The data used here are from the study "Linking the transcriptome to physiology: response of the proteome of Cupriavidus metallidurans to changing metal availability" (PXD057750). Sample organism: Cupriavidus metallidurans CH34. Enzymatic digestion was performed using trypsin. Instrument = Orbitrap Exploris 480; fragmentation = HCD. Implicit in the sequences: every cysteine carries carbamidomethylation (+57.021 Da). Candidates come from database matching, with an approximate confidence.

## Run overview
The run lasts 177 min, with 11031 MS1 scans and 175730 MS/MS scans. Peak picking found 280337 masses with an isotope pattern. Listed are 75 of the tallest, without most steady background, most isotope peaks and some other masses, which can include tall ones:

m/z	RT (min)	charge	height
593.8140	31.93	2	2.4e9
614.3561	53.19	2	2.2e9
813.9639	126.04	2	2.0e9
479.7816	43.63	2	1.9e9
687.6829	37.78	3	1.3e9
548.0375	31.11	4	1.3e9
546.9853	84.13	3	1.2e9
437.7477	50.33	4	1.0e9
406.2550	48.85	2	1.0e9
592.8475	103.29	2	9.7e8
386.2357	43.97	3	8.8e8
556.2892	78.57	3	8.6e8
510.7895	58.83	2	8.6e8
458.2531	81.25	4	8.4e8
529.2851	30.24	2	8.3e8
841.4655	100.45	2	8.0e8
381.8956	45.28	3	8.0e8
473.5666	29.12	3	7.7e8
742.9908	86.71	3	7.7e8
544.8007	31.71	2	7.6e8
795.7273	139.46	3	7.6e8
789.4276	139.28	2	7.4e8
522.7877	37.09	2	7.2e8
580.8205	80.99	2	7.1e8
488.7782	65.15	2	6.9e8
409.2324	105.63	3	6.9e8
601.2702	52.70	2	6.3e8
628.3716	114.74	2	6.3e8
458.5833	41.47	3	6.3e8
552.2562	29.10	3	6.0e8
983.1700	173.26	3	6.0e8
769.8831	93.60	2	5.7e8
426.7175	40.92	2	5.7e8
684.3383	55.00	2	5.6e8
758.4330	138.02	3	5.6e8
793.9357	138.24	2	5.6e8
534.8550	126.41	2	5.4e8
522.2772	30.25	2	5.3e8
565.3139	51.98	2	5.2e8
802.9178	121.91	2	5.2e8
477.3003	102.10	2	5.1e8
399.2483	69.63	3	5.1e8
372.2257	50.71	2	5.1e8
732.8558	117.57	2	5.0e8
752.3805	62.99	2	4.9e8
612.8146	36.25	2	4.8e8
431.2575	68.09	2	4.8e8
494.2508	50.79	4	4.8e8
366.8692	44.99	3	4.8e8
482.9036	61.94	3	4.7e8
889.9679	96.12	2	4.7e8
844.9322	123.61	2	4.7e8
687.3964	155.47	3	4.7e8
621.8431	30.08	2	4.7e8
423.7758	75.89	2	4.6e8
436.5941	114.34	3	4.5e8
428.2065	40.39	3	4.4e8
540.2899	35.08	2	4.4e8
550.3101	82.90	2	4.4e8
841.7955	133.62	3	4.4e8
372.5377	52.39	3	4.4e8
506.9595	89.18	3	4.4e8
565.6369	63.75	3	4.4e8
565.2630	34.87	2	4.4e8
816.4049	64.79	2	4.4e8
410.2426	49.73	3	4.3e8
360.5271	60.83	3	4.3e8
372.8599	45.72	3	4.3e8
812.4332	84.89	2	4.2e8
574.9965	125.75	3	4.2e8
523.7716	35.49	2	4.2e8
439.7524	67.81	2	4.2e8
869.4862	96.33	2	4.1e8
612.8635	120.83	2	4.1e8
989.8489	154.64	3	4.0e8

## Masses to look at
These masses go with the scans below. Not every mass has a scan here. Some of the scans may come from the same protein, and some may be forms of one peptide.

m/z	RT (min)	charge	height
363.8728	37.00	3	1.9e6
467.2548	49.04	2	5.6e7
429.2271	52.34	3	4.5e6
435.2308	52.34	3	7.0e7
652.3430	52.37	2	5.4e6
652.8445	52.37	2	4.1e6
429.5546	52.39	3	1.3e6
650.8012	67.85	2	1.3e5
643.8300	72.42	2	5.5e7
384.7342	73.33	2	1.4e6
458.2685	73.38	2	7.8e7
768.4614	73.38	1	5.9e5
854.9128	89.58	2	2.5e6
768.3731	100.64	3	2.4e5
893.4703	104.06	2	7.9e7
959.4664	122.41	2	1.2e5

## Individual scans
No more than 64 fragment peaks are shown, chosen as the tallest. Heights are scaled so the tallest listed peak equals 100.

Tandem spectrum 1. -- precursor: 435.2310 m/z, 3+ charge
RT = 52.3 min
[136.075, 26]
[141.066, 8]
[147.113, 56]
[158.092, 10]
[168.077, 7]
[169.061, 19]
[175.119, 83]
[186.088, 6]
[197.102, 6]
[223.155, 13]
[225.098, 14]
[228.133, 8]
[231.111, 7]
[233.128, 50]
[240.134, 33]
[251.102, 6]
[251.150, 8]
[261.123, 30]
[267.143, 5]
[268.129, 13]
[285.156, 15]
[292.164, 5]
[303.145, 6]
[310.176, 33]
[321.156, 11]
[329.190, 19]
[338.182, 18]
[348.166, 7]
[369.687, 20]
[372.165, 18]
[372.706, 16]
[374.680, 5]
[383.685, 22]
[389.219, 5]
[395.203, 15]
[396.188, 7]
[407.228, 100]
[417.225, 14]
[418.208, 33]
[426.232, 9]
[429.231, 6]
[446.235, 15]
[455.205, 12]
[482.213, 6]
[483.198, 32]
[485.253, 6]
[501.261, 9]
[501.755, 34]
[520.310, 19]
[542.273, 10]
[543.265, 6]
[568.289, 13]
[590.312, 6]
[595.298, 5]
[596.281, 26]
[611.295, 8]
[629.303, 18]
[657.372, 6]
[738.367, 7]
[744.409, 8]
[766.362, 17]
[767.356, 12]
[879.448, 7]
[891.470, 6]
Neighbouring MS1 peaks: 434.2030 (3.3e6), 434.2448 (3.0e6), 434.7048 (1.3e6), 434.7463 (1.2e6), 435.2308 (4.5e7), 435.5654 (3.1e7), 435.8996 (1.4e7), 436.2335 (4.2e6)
Peak annotations: 136.075: Y immonium | 147.113: y1 | 158.092: a2 | 168.077: b2-H2O | 169.061: b2-NH3 | 186.088: b2 | 197.102: internal-SH-CO | 223.155: internal-HI-CO | 225.098: internal-SH | 228.133: internal-VQ | 233.128: internal-PY-CO | 251.150: internal-HI | 261.123: internal-PY | 267.143: b3-H2O | 268.129: b3-NH3 | 285.156: b3 | 292.164: y2-H2O | 310.176: y2 | 329.190: y5^2 | 338.182: internal-SHI | 372.165: internal-FSH | 372.706: y6^2 | 383.685: b7-H2O^2 | 389.219: y3-H2O | 395.203: b4-H2O | 396.188: b4-NH3 | 407.228: y3 | 429.231: p-H2O^3 | 446.235: y7^2 | 485.253: internal-FSHI | 501.261: y8-H2O^2 | 501.755: y8-NH3^2 | 520.310: y4 | 542.273: b5-H2O | 629.303: b6-H2O | 657.372: y5 | 744.409: y6 | 766.362: b7-H2O | 879.448: b8-H2O | 891.470: y7
Proposed peptide: QGVQFSHIPYK
Est. probability: 0.99
Also possible: none
From: Extra-cytoplasmic Solute Receptor (bug, Q1LMA5)

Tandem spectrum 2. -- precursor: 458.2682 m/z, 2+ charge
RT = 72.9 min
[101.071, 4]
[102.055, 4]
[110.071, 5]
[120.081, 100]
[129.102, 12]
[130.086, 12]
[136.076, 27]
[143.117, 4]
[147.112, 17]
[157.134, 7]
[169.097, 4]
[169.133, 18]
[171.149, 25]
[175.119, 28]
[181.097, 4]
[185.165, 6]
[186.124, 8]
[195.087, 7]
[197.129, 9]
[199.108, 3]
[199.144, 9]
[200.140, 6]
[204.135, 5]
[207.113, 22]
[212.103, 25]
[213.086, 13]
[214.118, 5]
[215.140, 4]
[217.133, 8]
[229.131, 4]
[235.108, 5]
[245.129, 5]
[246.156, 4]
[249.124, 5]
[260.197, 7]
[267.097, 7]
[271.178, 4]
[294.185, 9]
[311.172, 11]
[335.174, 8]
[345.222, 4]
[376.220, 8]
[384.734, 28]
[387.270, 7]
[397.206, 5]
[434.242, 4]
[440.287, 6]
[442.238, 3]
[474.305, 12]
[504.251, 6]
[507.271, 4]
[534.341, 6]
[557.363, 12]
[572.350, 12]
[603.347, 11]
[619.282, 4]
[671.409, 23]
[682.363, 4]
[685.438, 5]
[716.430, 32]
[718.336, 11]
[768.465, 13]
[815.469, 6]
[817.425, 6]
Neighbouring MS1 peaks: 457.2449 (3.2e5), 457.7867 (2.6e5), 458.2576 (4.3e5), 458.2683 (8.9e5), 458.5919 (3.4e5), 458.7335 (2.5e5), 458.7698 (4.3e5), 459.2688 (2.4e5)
Peak annotations: 120.081: F immonium | 129.102: y1-H2O | 130.086: y1-NH3 | 147.112: y1 | 217.133: a2 | 245.129: b2 | 260.197: y2 | 311.172: internal-PNV | 376.220: y7-NH3^2 | 384.734: y7^2 | 440.287: y4-H2O | 557.363: y5 | 671.409: y6 | 768.465: y7
Proposed peptide: FPNVPTLK
Est. probability: 0.60
Also possible: FPNVPTIK [0.40]
From: Extra-cytoplasmic Solute Receptor (bug, Q1LMA5)
Another precursor seems to contribute: VVLESVLR/2 at m/z 457.79, with 175.119: y1 | 199.144: b2 | 387.270: y3 | 474.305: y4 | 603.347: y5 | 716.430: y6

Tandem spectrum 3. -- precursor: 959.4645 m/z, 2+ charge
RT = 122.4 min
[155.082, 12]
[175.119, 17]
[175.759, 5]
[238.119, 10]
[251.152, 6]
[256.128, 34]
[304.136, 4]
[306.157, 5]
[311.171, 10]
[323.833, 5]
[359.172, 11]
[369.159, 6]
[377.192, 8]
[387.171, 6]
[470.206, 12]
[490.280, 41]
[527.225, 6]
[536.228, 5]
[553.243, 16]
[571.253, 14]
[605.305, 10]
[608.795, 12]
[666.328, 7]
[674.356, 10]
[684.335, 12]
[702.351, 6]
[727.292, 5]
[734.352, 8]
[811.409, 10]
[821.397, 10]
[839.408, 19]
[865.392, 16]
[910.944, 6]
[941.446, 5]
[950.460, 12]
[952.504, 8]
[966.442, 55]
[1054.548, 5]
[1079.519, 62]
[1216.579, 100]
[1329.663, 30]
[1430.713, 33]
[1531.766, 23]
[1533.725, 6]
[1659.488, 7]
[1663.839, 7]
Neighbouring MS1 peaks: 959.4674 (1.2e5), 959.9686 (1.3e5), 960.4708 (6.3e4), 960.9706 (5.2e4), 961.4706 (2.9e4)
Peak annotations: 155.082: b2 | 175.119: y1 | 238.119: b3-H2O | 251.152: internal-LH | 256.128: b3 | 306.157: y2 | 359.172: a4 | 369.159: b4-H2O | 377.192: y3 | 387.171: b4 | 470.206: b5-H2O | 490.280: y4 | 571.253: b6-H2O | 605.305: y5 | 608.795: y10^2 | 674.356: a7 | 684.335: b7-H2O | 702.351: b7 | 734.352: y6 | 811.409: a8 | 821.397: b8-H2O | 839.408: b8 | 865.392: y7 | 910.944: y16^2 | 950.460: p-H2O^2 | 952.504: b9 | 966.442: y8 | 1079.519: y9 | 1216.579: y10 | 1329.663: y11 | 1430.713: y12 | 1531.766: y13
Proposed peptide: PGTMTTLHLTMEDLAMR
Est. probability: 0.99
Also possible: none
From: Extra-cytoplasmic Solute Receptor (bug, Q1LMA5)

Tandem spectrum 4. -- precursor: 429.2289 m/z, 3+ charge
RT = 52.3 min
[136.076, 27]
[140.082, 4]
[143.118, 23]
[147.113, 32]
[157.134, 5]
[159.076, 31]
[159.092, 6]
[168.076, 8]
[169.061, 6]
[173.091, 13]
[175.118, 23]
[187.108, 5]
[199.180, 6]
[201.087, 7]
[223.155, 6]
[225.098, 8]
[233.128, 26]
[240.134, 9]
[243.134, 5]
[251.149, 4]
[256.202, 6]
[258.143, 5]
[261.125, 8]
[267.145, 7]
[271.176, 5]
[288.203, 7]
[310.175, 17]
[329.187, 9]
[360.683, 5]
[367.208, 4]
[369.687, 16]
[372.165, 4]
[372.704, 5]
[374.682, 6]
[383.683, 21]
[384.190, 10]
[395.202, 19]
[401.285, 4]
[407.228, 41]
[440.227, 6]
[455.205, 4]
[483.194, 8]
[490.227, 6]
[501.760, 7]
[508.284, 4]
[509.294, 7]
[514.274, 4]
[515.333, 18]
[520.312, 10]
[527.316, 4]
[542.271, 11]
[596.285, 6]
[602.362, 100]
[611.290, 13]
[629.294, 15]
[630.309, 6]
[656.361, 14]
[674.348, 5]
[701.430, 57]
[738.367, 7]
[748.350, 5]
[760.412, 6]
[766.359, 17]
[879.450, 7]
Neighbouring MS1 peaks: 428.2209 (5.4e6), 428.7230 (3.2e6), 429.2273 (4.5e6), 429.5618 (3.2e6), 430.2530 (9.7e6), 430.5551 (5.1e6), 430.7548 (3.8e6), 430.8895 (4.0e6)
Compared with scan 1, this peptide measures about 18.01 Da lighter. Shared peaks include that scan's y1, y2, y3, y4 and y5^2.
Peak annotations: 136.076: Y immonium | 147.113: y1 | 168.076: b2-H2O | 169.061: b2-NH3 | 267.145: b3-H2O | 310.175: y2 | 329.187: y5^2 | 374.682: b7-H2O^2 | 383.683: b7^2 | 395.202: b4-H2O | 407.228: y3 | 440.227: b8^2 | 520.312: y4 | 542.271: b5-H2O | 611.290: b6-H2O | 629.294: b6 | 738.367: a7 | 748.350: b7-H2O | 766.359: b7 | 879.450: b8
Proposed peptide: QGVQFS[Dehydrated]HIPYK
Est. probability: 0.70
Also possible: none
From: Extra-cytoplasmic Solute Receptor (bug, Q1LMA5), if the peptide is right

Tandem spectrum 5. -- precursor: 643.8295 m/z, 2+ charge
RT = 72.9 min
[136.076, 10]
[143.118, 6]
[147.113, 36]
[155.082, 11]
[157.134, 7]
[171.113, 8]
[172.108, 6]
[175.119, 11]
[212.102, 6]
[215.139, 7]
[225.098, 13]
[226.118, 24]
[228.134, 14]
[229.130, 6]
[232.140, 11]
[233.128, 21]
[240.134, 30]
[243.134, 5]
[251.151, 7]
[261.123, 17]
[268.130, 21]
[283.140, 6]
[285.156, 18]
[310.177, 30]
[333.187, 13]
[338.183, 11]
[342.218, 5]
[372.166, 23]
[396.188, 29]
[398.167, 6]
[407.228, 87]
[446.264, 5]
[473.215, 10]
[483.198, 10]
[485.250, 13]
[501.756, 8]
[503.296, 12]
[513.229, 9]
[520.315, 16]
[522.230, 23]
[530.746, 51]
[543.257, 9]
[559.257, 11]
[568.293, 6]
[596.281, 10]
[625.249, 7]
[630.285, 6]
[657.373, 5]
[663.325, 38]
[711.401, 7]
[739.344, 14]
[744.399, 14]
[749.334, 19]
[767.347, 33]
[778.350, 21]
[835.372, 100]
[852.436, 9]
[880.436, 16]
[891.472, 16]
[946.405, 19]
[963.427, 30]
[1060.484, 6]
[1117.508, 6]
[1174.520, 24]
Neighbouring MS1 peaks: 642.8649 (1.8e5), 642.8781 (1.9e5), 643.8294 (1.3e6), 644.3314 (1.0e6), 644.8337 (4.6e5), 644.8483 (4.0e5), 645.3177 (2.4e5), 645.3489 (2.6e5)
Relative to scan 1, the neutral mass is about 17.03 Da lighter. The peaks in common include scan 1's y1, y2, y3, y4, y5, y6 and y7. Moved by the same mass: scan 1's b3 to 268.130.
Peak annotations: 136.076: Y immonium | 147.113: y1 | 240.134: a3 | 268.130: b3 | 285.156: internal-GVQ | 310.177: y2 | 338.183: internal-SHI | 372.166: internal-FSH | 396.188: b4 | 407.228: y3 | 485.250: internal-FSHI | 501.756: y8-NH3^2 | 520.315: y4 | 543.257: b5 | 630.285: b6 | 657.373: y5 | 744.399: y6 | 749.334: b7-H2O | 767.347: b7 | 852.436: a8 | 880.436: b8 | 891.472: y7
Proposed peptide: [Gln->pyro-Glu]-QGVQFSHIPYK
Est. probability: 0.99
Also possible: none
From: Extra-cytoplasmic Solute Receptor (bug, Q1LMA5)

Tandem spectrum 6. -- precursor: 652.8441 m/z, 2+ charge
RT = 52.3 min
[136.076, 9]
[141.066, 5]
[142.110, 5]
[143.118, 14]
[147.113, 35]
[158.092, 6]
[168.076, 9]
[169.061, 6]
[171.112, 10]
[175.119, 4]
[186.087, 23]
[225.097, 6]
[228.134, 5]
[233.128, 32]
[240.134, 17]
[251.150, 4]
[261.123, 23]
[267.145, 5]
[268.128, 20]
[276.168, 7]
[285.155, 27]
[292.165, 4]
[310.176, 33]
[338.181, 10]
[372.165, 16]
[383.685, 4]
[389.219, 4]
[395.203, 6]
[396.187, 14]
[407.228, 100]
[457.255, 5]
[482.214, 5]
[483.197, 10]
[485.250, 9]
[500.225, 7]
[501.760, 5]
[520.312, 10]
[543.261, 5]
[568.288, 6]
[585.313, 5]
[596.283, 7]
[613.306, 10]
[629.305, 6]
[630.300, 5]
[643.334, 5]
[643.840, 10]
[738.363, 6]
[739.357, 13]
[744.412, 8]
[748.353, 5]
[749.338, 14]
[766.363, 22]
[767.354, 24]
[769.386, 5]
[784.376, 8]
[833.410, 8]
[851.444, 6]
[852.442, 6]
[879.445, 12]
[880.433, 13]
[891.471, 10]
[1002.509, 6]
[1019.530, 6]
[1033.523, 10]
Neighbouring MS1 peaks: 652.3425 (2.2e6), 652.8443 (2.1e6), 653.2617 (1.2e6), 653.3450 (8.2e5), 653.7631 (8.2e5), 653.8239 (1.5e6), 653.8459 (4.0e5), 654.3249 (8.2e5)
Peak annotations: 136.076: Y immonium | 147.113: y1 | 158.092: a2 | 168.076: b2-H2O | 169.061: b2-NH3 | 186.087: b2 | 225.097: internal-SH | 228.134: internal-VQ | 233.128: internal-PY-CO | 251.150: internal-HI | 261.123: internal-PY | 267.145: b3-H2O | 268.128: b3-NH3 | 285.155: b3 | 292.165: y2-H2O | 310.176: y2 | 338.181: internal-SHI | 372.165: internal-FSH | 383.685: b7-H2O^2 | 389.219: y3-H2O | 395.203: b4-H2O | 396.187: b4-NH3 | 407.228: y3 | 485.250: internal-FSHI | 500.225: internal-QFSH | 501.760: y8-NH3^2 | 520.312: y4 | 543.261: b5-NH3 | 629.305: b6-H2O | 643.334: p-H2O^2 | 643.840: p-H2O^2 iso1 | 766.363: b7-H2O | 767.354: b7-NH3 | 784.376: b7 | 879.445: b8-H2O | 880.433: b8-NH3 | 891.471: y7 | 1002.509: y8-NH3 | 1019.530: y8
Proposed peptide: QGVQFSHIPYK at M+1
Est. probability: 0.99
Also possible: none
From: Extra-cytoplasmic Solute Receptor (bug, Q1LMA5)

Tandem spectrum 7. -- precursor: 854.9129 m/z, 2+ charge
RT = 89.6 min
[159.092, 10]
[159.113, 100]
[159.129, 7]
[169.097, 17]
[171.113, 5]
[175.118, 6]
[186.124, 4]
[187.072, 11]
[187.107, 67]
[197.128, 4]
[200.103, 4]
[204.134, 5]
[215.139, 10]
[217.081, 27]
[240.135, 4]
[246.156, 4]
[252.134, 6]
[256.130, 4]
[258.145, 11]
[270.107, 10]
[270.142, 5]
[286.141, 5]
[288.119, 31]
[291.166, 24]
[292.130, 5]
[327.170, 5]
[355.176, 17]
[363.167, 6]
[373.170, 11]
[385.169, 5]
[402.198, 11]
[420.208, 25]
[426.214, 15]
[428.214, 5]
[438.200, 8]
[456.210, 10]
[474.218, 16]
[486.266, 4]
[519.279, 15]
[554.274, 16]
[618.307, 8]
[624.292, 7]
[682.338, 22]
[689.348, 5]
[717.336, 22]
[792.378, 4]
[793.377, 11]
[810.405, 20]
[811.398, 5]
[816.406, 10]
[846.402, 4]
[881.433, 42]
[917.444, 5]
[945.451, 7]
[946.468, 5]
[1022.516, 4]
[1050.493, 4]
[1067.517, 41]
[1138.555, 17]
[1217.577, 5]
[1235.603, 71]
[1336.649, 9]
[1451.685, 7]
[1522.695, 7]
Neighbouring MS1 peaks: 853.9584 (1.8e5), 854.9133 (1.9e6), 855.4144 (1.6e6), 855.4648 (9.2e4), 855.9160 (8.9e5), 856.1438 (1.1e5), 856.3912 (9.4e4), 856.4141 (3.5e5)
Peak annotations: 159.092: W immonium | 159.113: a2 | 169.097: b2-H2O | 171.113: internal-VA | 186.124: y2-H2O | 187.072: internal-AD | 187.107: b2 | 200.103: internal-AQ | 204.134: y2 | 217.081: internal-DT | 240.135: b3-H2O | 252.134: internal-TPA-H2O | 258.145: b3 | 270.107: internal-ADT-H2O | 270.142: internal-TPA | 286.141: internal-VAD | 288.119: internal-ADT | 291.166: y3 | 292.130: internal-QY | 355.176: internal-PAW | 363.167: internal-AQY | 373.170: b4 | 385.169: internal-ADTP | 402.198: y4-H2O | 420.208: y4 | 426.214: internal-PAWA | 456.210: b5-H2O | 474.218: b5 | 519.279: y5 | 554.274: internal-PAWAQ | 618.307: y11^2 | 624.292: b7-H2O | 682.338: y6 | 717.336: y13-H2O^2 | 792.378: y7-H2O | 793.377: y7-NH3 | 810.405: y7 | 811.398: y15^2 | 846.402: p-NH3^2 | 881.433: y8 | 1050.493: y9-NH3 | 1067.517: y9 | 1138.555: y10 | 1217.577: y11-H2O | 1235.603: y11 | 1336.649: y12 | 1451.685: y13 | 1522.695: y14
Proposed peptide: SVADTPAWAQYVESGK
Est. probability: 0.99
Also possible: none
From: Extra-cytoplasmic Solute Receptor (bug, Q1LMA5)

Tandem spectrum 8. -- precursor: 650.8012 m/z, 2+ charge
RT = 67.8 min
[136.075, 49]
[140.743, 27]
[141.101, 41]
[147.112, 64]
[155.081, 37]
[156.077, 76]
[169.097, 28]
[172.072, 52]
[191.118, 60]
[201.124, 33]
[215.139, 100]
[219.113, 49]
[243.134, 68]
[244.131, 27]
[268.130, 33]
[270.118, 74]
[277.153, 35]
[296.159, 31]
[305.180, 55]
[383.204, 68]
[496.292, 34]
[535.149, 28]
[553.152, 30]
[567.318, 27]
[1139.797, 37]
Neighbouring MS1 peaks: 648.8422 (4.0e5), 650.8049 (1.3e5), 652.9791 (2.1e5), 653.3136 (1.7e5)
Peak annotations: 156.077: y1 | 172.072: b2 | 270.118: y3 | 383.204: y4 | 496.292: y5 | 567.318: y6
Proposed peptide: GNSESMQALLGGH
Est. probability: 0.99
Also possible: none
From: Extra-cytoplasmic Solute Receptor (bug, Q1LMA5)

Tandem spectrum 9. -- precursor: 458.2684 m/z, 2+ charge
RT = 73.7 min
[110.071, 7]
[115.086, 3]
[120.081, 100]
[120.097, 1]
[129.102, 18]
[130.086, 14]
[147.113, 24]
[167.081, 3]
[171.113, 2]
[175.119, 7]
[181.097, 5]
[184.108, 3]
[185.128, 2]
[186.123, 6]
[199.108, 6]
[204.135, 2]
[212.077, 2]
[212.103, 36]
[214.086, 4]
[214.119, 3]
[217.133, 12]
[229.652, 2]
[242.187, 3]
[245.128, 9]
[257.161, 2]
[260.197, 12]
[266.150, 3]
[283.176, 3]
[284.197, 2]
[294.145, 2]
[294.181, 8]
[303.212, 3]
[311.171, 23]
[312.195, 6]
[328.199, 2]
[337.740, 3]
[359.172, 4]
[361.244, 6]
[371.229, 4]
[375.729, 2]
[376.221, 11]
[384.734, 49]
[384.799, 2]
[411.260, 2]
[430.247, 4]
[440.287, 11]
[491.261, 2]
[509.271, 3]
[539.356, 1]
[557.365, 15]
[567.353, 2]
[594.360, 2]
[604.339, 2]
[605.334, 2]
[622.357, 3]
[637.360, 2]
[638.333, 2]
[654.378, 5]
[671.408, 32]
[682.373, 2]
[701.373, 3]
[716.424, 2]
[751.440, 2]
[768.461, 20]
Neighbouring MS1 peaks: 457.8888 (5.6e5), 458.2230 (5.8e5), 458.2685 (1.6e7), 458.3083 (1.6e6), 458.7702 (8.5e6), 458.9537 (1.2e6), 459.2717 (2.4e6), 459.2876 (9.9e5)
Peak annotations: 120.081: F immonium | 129.102: y1-H2O | 130.086: y1-NH3 | 147.113: y1 | 171.113: internal-PT-CO | 181.097: internal-PT-H2O | 184.108: internal-PN-CO | 186.123: internal-NV-CO | 199.108: internal-PT | 212.103: internal-PN | 214.119: internal-NV | 217.133: a2 | 229.652: y4^2 | 242.187: y2-H2O | 245.128: b2 | 260.197: y2 | 311.171: internal-PNV | 359.172: b3 | 361.244: y3 | 375.729: y7-H2O^2 | 376.221: y7-NH3^2 | 384.734: y7^2 | 411.260: internal-VPTL | 440.287: y4-H2O | 509.271: internal-PNVPT | 539.356: y5-H2O | 557.365: y5 | 622.357: internal-PNVPTL | 638.333: b6-H2O | 654.378: y6-NH3 | 671.408: y6 | 751.440: y7-NH3 | 768.461: y7
Proposed peptide: FPNVPTLK
Est. probability: 0.60
Also possible: FPNVPTIK [0.40]
From: Extra-cytoplasmic Solute Receptor (bug, Q1LMA5)

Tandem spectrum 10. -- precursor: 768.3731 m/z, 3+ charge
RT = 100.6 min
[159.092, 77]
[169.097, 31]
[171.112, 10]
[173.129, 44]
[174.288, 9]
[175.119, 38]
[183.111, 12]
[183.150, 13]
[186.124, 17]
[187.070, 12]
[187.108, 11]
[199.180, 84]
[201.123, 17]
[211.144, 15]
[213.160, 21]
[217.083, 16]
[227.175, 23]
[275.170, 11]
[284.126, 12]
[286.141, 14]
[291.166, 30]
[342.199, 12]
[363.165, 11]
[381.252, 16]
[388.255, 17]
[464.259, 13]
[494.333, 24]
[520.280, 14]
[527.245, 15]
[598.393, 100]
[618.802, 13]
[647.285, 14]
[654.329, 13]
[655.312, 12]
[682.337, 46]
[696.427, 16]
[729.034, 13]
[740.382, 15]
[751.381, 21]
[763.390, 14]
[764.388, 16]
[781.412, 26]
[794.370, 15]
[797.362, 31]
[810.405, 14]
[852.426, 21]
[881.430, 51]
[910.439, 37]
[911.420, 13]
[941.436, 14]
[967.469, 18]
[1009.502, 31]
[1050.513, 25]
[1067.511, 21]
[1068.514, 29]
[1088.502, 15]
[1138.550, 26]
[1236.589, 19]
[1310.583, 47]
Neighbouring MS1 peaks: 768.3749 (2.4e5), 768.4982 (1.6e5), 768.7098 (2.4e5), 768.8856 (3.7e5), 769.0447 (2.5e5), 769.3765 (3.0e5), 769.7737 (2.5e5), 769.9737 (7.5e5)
Compared with scan 7, this peptide measures about 594.29 Da heavier. Recurring here: that scan's y3, y7, y8, y9 and y10. Moved by the same mass: scan 7's b2 to 781.412 (b8 here), b3 to 852.426 (b9 here), b4 to 967.469 (b10 here), b5 to 1068.514 (b11 here).
Peak annotations: 159.092: W immonium | 171.112: b2 | 186.124: y2-H2O | 187.108: y2-NH3 | 286.141: internal-VAD | 291.166: y3 | 363.165: internal-AQY | 464.259: b5 | 618.802: b13^2 | 682.337: b7 | 763.390: b8-H2O | 781.412: b8 | 810.405: y7 | 852.426: b9 | 881.430: y8 | 911.420: y17-H2O^2 | 967.469: b10 | 1050.513: b20^2 | 1067.511: y9 | 1068.514: b11 | 1138.550: y10 | 1236.589: b13
Proposed peptide: LGGHVMSVADTPAWAQYVESGK
Est. probability: 0.99
Also possible: none
From: Extra-cytoplasmic Solute Receptor (bug, Q1LMA5)

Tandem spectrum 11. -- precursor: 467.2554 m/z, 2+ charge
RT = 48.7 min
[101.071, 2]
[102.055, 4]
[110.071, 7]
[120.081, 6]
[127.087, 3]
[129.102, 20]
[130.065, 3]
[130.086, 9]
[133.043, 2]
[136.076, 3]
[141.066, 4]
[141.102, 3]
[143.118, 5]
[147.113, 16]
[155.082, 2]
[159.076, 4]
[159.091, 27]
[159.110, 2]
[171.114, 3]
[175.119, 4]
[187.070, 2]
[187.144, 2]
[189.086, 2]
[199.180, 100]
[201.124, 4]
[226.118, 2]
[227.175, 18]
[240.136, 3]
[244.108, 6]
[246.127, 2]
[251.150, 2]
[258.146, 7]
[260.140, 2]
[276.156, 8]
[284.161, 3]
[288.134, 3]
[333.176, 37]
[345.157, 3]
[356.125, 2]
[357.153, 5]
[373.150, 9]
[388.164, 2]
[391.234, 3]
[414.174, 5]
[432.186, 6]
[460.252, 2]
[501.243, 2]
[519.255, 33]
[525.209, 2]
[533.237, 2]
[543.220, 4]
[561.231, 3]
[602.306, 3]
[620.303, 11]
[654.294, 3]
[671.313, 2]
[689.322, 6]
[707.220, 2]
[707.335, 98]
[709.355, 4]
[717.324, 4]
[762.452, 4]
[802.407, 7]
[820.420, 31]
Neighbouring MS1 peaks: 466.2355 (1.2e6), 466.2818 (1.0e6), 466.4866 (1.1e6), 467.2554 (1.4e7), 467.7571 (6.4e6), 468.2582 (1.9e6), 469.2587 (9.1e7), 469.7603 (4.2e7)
Peak annotations: 102.055: E immonium | 129.102: y1-H2O | 130.086: y1-NH3 | 147.113: y1 | 159.076: internal-GE-CO | 159.091: W immonium | 187.070: internal-GE | 189.086: internal-ST | 199.180: a2 | 201.124: internal-LS | 227.175: b2 | 244.108: internal-WG | 258.146: y2-H2O | 260.140: internal-TW-CO | 276.156: y2 | 288.134: internal-TW | 333.176: y3 | 345.157: internal-TWG | 373.150: internal-WGE | 432.186: internal-STWG | 501.243: y4-H2O | 519.255: y4 | 620.303: y5 | 689.322: y6-H2O | 707.335: y6 | 802.407: y7-H2O | 820.420: y7
Proposed peptide: LLSTWGEK
Est. probability: 0.99
Also possible: none
From: Extra-cytoplasmic Solute Receptor (bug, Q1LMA5)

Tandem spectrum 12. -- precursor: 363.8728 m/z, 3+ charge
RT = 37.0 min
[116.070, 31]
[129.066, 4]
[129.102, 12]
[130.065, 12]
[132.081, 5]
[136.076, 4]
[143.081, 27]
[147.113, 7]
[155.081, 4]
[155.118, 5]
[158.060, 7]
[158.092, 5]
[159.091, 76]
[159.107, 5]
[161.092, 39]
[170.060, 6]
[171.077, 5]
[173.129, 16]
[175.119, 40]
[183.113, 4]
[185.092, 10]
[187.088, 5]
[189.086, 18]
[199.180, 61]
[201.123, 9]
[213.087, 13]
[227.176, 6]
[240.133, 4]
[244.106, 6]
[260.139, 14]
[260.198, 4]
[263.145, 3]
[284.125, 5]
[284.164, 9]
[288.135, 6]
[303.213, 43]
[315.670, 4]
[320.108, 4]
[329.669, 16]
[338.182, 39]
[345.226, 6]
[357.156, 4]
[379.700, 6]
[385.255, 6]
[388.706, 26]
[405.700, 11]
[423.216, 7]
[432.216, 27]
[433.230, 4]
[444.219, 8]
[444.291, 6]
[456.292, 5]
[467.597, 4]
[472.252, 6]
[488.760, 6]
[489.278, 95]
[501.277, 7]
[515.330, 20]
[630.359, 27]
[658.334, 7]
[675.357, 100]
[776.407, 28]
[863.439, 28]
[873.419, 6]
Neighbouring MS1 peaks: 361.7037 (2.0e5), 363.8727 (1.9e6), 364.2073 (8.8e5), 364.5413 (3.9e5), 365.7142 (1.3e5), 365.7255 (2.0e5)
Relative to scan 11, this peptide measures about 156.10 Da heavier. Recurring here: scan 11's b2. Moved by the same mass: scan 11's y1 to 303.213 (y2 here), y3 to 489.278 (y4 here), y4 to 675.357 (y5 here), y5 to 776.407 (y6 here), y6 to 863.439 (y7 here).
Peak annotations: 158.092: y1-NH3 | 159.091: W immonium | 161.092: internal-ST-CO | 171.077: internal-ST-H2O | 173.129: internal-LS-CO | 175.119: y1 | 183.113: internal-LS-H2O | 189.086: internal-ST | 199.180: a2 | 201.123: internal-LS | 227.176: b2 | 244.106: internal-WG | 260.139: internal-TW-CO | 288.135: internal-TW | 303.213: y2 | 329.669: y5-NH3^2 | 338.182: y5^2 | 379.700: y6-H2O^2 | 388.706: y6^2 | 423.216: y7-H2O^2 | 472.252: y4-NH3 | 488.760: y8^2 | 489.278: y4 | 658.334: y5-NH3 | 675.357: y5 | 776.407: y6 | 863.439: y7
Proposed peptide: LLSTWGEKR
Est. probability: 0.99
Also possible: none
From: Extra-cytoplasmic Solute Receptor (bug, Q1LMA5)

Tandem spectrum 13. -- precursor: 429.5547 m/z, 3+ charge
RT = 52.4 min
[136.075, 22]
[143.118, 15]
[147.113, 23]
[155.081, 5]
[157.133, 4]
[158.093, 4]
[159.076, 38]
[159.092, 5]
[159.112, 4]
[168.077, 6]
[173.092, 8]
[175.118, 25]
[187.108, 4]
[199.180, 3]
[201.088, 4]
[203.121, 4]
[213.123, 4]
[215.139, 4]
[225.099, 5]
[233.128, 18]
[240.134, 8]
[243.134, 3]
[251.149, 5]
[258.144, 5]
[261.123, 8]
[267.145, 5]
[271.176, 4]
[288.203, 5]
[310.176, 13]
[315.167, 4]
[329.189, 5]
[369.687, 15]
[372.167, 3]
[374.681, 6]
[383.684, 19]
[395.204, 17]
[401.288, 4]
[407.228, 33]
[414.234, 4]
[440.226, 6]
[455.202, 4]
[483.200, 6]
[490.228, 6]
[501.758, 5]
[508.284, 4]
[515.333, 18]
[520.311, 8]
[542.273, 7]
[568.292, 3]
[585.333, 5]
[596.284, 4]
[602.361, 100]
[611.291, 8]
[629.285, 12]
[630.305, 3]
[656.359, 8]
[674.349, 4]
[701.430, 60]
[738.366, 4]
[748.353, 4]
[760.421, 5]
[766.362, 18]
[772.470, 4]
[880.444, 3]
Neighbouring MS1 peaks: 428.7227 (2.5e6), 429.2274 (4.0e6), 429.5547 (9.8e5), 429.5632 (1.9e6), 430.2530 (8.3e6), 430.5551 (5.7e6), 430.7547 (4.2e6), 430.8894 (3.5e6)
Same neutral mass as scan 5, in a different charge state, but 21 min earlier. Recurring here: that scan's y1, y2, y3 and y4.
Peak annotations: 136.075: Y immonium | 147.113: y1 | 240.134: a3 | 310.176: y2 | 329.189: y5^2 | 407.228: y3 | 501.758: y8-NH3^2 | 520.311: y4
Proposed peptide: [Gln->pyro-Glu]-QGVQFSHIPYK
Est. probability: 0.98
Also possible: none
From: Extra-cytoplasmic Solute Receptor (bug, Q1LMA5)
Another precursor seems to contribute: SAVSNLLR/2 at m/z 430.25, with 159.076: b2 | 175.118: y1 | 258.144: b3 | 288.203: y2 | 401.288: y3 | 515.333: y4 | 602.361: y5 | 701.430: y6 | 772.470: y7

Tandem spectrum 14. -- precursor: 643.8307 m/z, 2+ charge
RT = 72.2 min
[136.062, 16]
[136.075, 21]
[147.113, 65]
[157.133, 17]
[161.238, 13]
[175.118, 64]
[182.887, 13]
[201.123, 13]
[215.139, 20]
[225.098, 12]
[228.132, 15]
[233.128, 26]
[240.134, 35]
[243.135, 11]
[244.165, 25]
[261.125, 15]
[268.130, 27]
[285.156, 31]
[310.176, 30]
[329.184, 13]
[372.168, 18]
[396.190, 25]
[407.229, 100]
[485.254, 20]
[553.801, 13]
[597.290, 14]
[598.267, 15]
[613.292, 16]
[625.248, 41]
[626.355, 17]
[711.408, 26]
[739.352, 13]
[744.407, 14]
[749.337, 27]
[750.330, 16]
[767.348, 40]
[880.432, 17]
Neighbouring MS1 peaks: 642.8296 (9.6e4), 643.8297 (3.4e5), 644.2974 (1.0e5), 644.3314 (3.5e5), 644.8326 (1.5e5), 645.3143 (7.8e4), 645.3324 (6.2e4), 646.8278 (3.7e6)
The same precursor as scan 5. The peaks in common include that scan's b3, b4, b7, b8, y1, y2, y3 and y6.
Peak annotations: 136.075: Y immonium | 147.113: y1 | 225.098: internal-SH | 233.128: internal-PY-CO | 240.134: a3 | 261.125: internal-PY | 268.130: b3 | 285.156: internal-GVQ | 310.176: y2 | 372.168: internal-FSH | 396.190: b4 | 407.229: y3 | 485.254: internal-FSHI | 739.352: a7 | 744.407: y6 | 749.337: b7-H2O | 767.348: b7 | 880.432: b8
Proposed peptide: [Gln->pyro-Glu]-QGVQFSHIPYK
Est. probability: 0.99
Also possible: none
From: Extra-cytoplasmic Solute Receptor (bug, Q1LMA5)

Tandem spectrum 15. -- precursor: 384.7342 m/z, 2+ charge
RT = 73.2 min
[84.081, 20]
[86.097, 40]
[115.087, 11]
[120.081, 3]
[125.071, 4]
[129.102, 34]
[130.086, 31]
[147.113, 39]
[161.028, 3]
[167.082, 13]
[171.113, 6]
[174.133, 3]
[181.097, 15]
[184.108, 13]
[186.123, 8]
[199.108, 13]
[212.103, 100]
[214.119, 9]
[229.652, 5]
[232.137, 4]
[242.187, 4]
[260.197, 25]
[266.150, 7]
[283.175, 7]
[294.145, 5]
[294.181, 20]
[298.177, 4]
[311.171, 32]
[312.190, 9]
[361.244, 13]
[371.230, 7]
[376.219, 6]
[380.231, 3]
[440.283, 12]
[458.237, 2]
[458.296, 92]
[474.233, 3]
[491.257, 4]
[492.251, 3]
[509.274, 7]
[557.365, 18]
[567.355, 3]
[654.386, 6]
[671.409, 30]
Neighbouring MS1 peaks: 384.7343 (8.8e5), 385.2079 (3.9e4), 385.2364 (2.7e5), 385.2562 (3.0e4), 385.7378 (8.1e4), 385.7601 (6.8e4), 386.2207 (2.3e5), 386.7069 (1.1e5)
Peak annotations: 84.081: K-NH3 immonium | 86.097: L/I immonium | 129.102: y1-H2O | 130.086: y1-NH3 | 147.113: y1 | 171.113: internal-PT-CO | 181.097: internal-PT-H2O | 184.108: a2 | 186.123: internal-NV-CO | 199.108: internal-PT | 212.103: b2 | 214.119: internal-NV | 229.652: y4^2 | 242.187: y2-H2O | 260.197: y2 | 283.175: a3 | 294.145: b3-NH3 | 294.181: internal-PTL-H2O | 298.177: internal-VPT | 311.171: b3 | 312.190: internal-PTL | 361.244: y3 | 376.219: p-NH3^2 | 440.283: y4-H2O | 458.296: y4 | 491.257: b5-H2O | 509.274: b5 | 557.365: y5 | 654.386: y6-NH3 | 671.409: y6
Proposed peptide: PNVPTLK
Est. probability: 0.90
Also possible: PNVPTIK [0.05]
From: Extra-cytoplasmic Solute Receptor (bug, Q1LMA5)

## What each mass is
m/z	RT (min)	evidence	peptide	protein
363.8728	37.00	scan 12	LLSTWGEKR	bug
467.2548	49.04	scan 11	LLSTWGEK	bug
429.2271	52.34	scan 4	QGVQFS[Dehydrated]HIPYK (uncertain)	bug, if the peptide is right
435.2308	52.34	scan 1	QGVQFSHIPYK	bug
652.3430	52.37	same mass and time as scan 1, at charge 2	QGVQFSHIPYK	bug
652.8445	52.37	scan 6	QGVQFSHIPYK at M+1	bug
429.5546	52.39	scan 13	[Gln->pyro-Glu]-QGVQFSHIPYK	bug
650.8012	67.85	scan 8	GNSESMQALLGGH	bug
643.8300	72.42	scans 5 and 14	[Gln->pyro-Glu]-QGVQFSHIPYK	bug
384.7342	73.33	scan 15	PNVPTLK	bug
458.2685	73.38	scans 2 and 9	FPNVPTLK (I or L uncertain)	bug
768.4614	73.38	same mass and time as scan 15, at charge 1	PNVPTLK	bug
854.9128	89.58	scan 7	SVADTPAWAQYVESGK	bug
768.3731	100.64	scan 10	LGGHVMSVADTPAWAQYVESGK	bug
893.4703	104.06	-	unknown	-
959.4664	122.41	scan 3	PGTMTTLHLTMEDLAMR	bug

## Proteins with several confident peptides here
- Scans 1, 2, 3, 5, 6, 7, 8, 9, 10, 11, 12, 13, 14 and 15: 9 peptides of Extra-cytoplasmic Solute Receptor (bug, Q1LMA5). These scans cover residues 163-221, 224-232 and 236-243 of its 327 residues. Scan 4 may belong here too.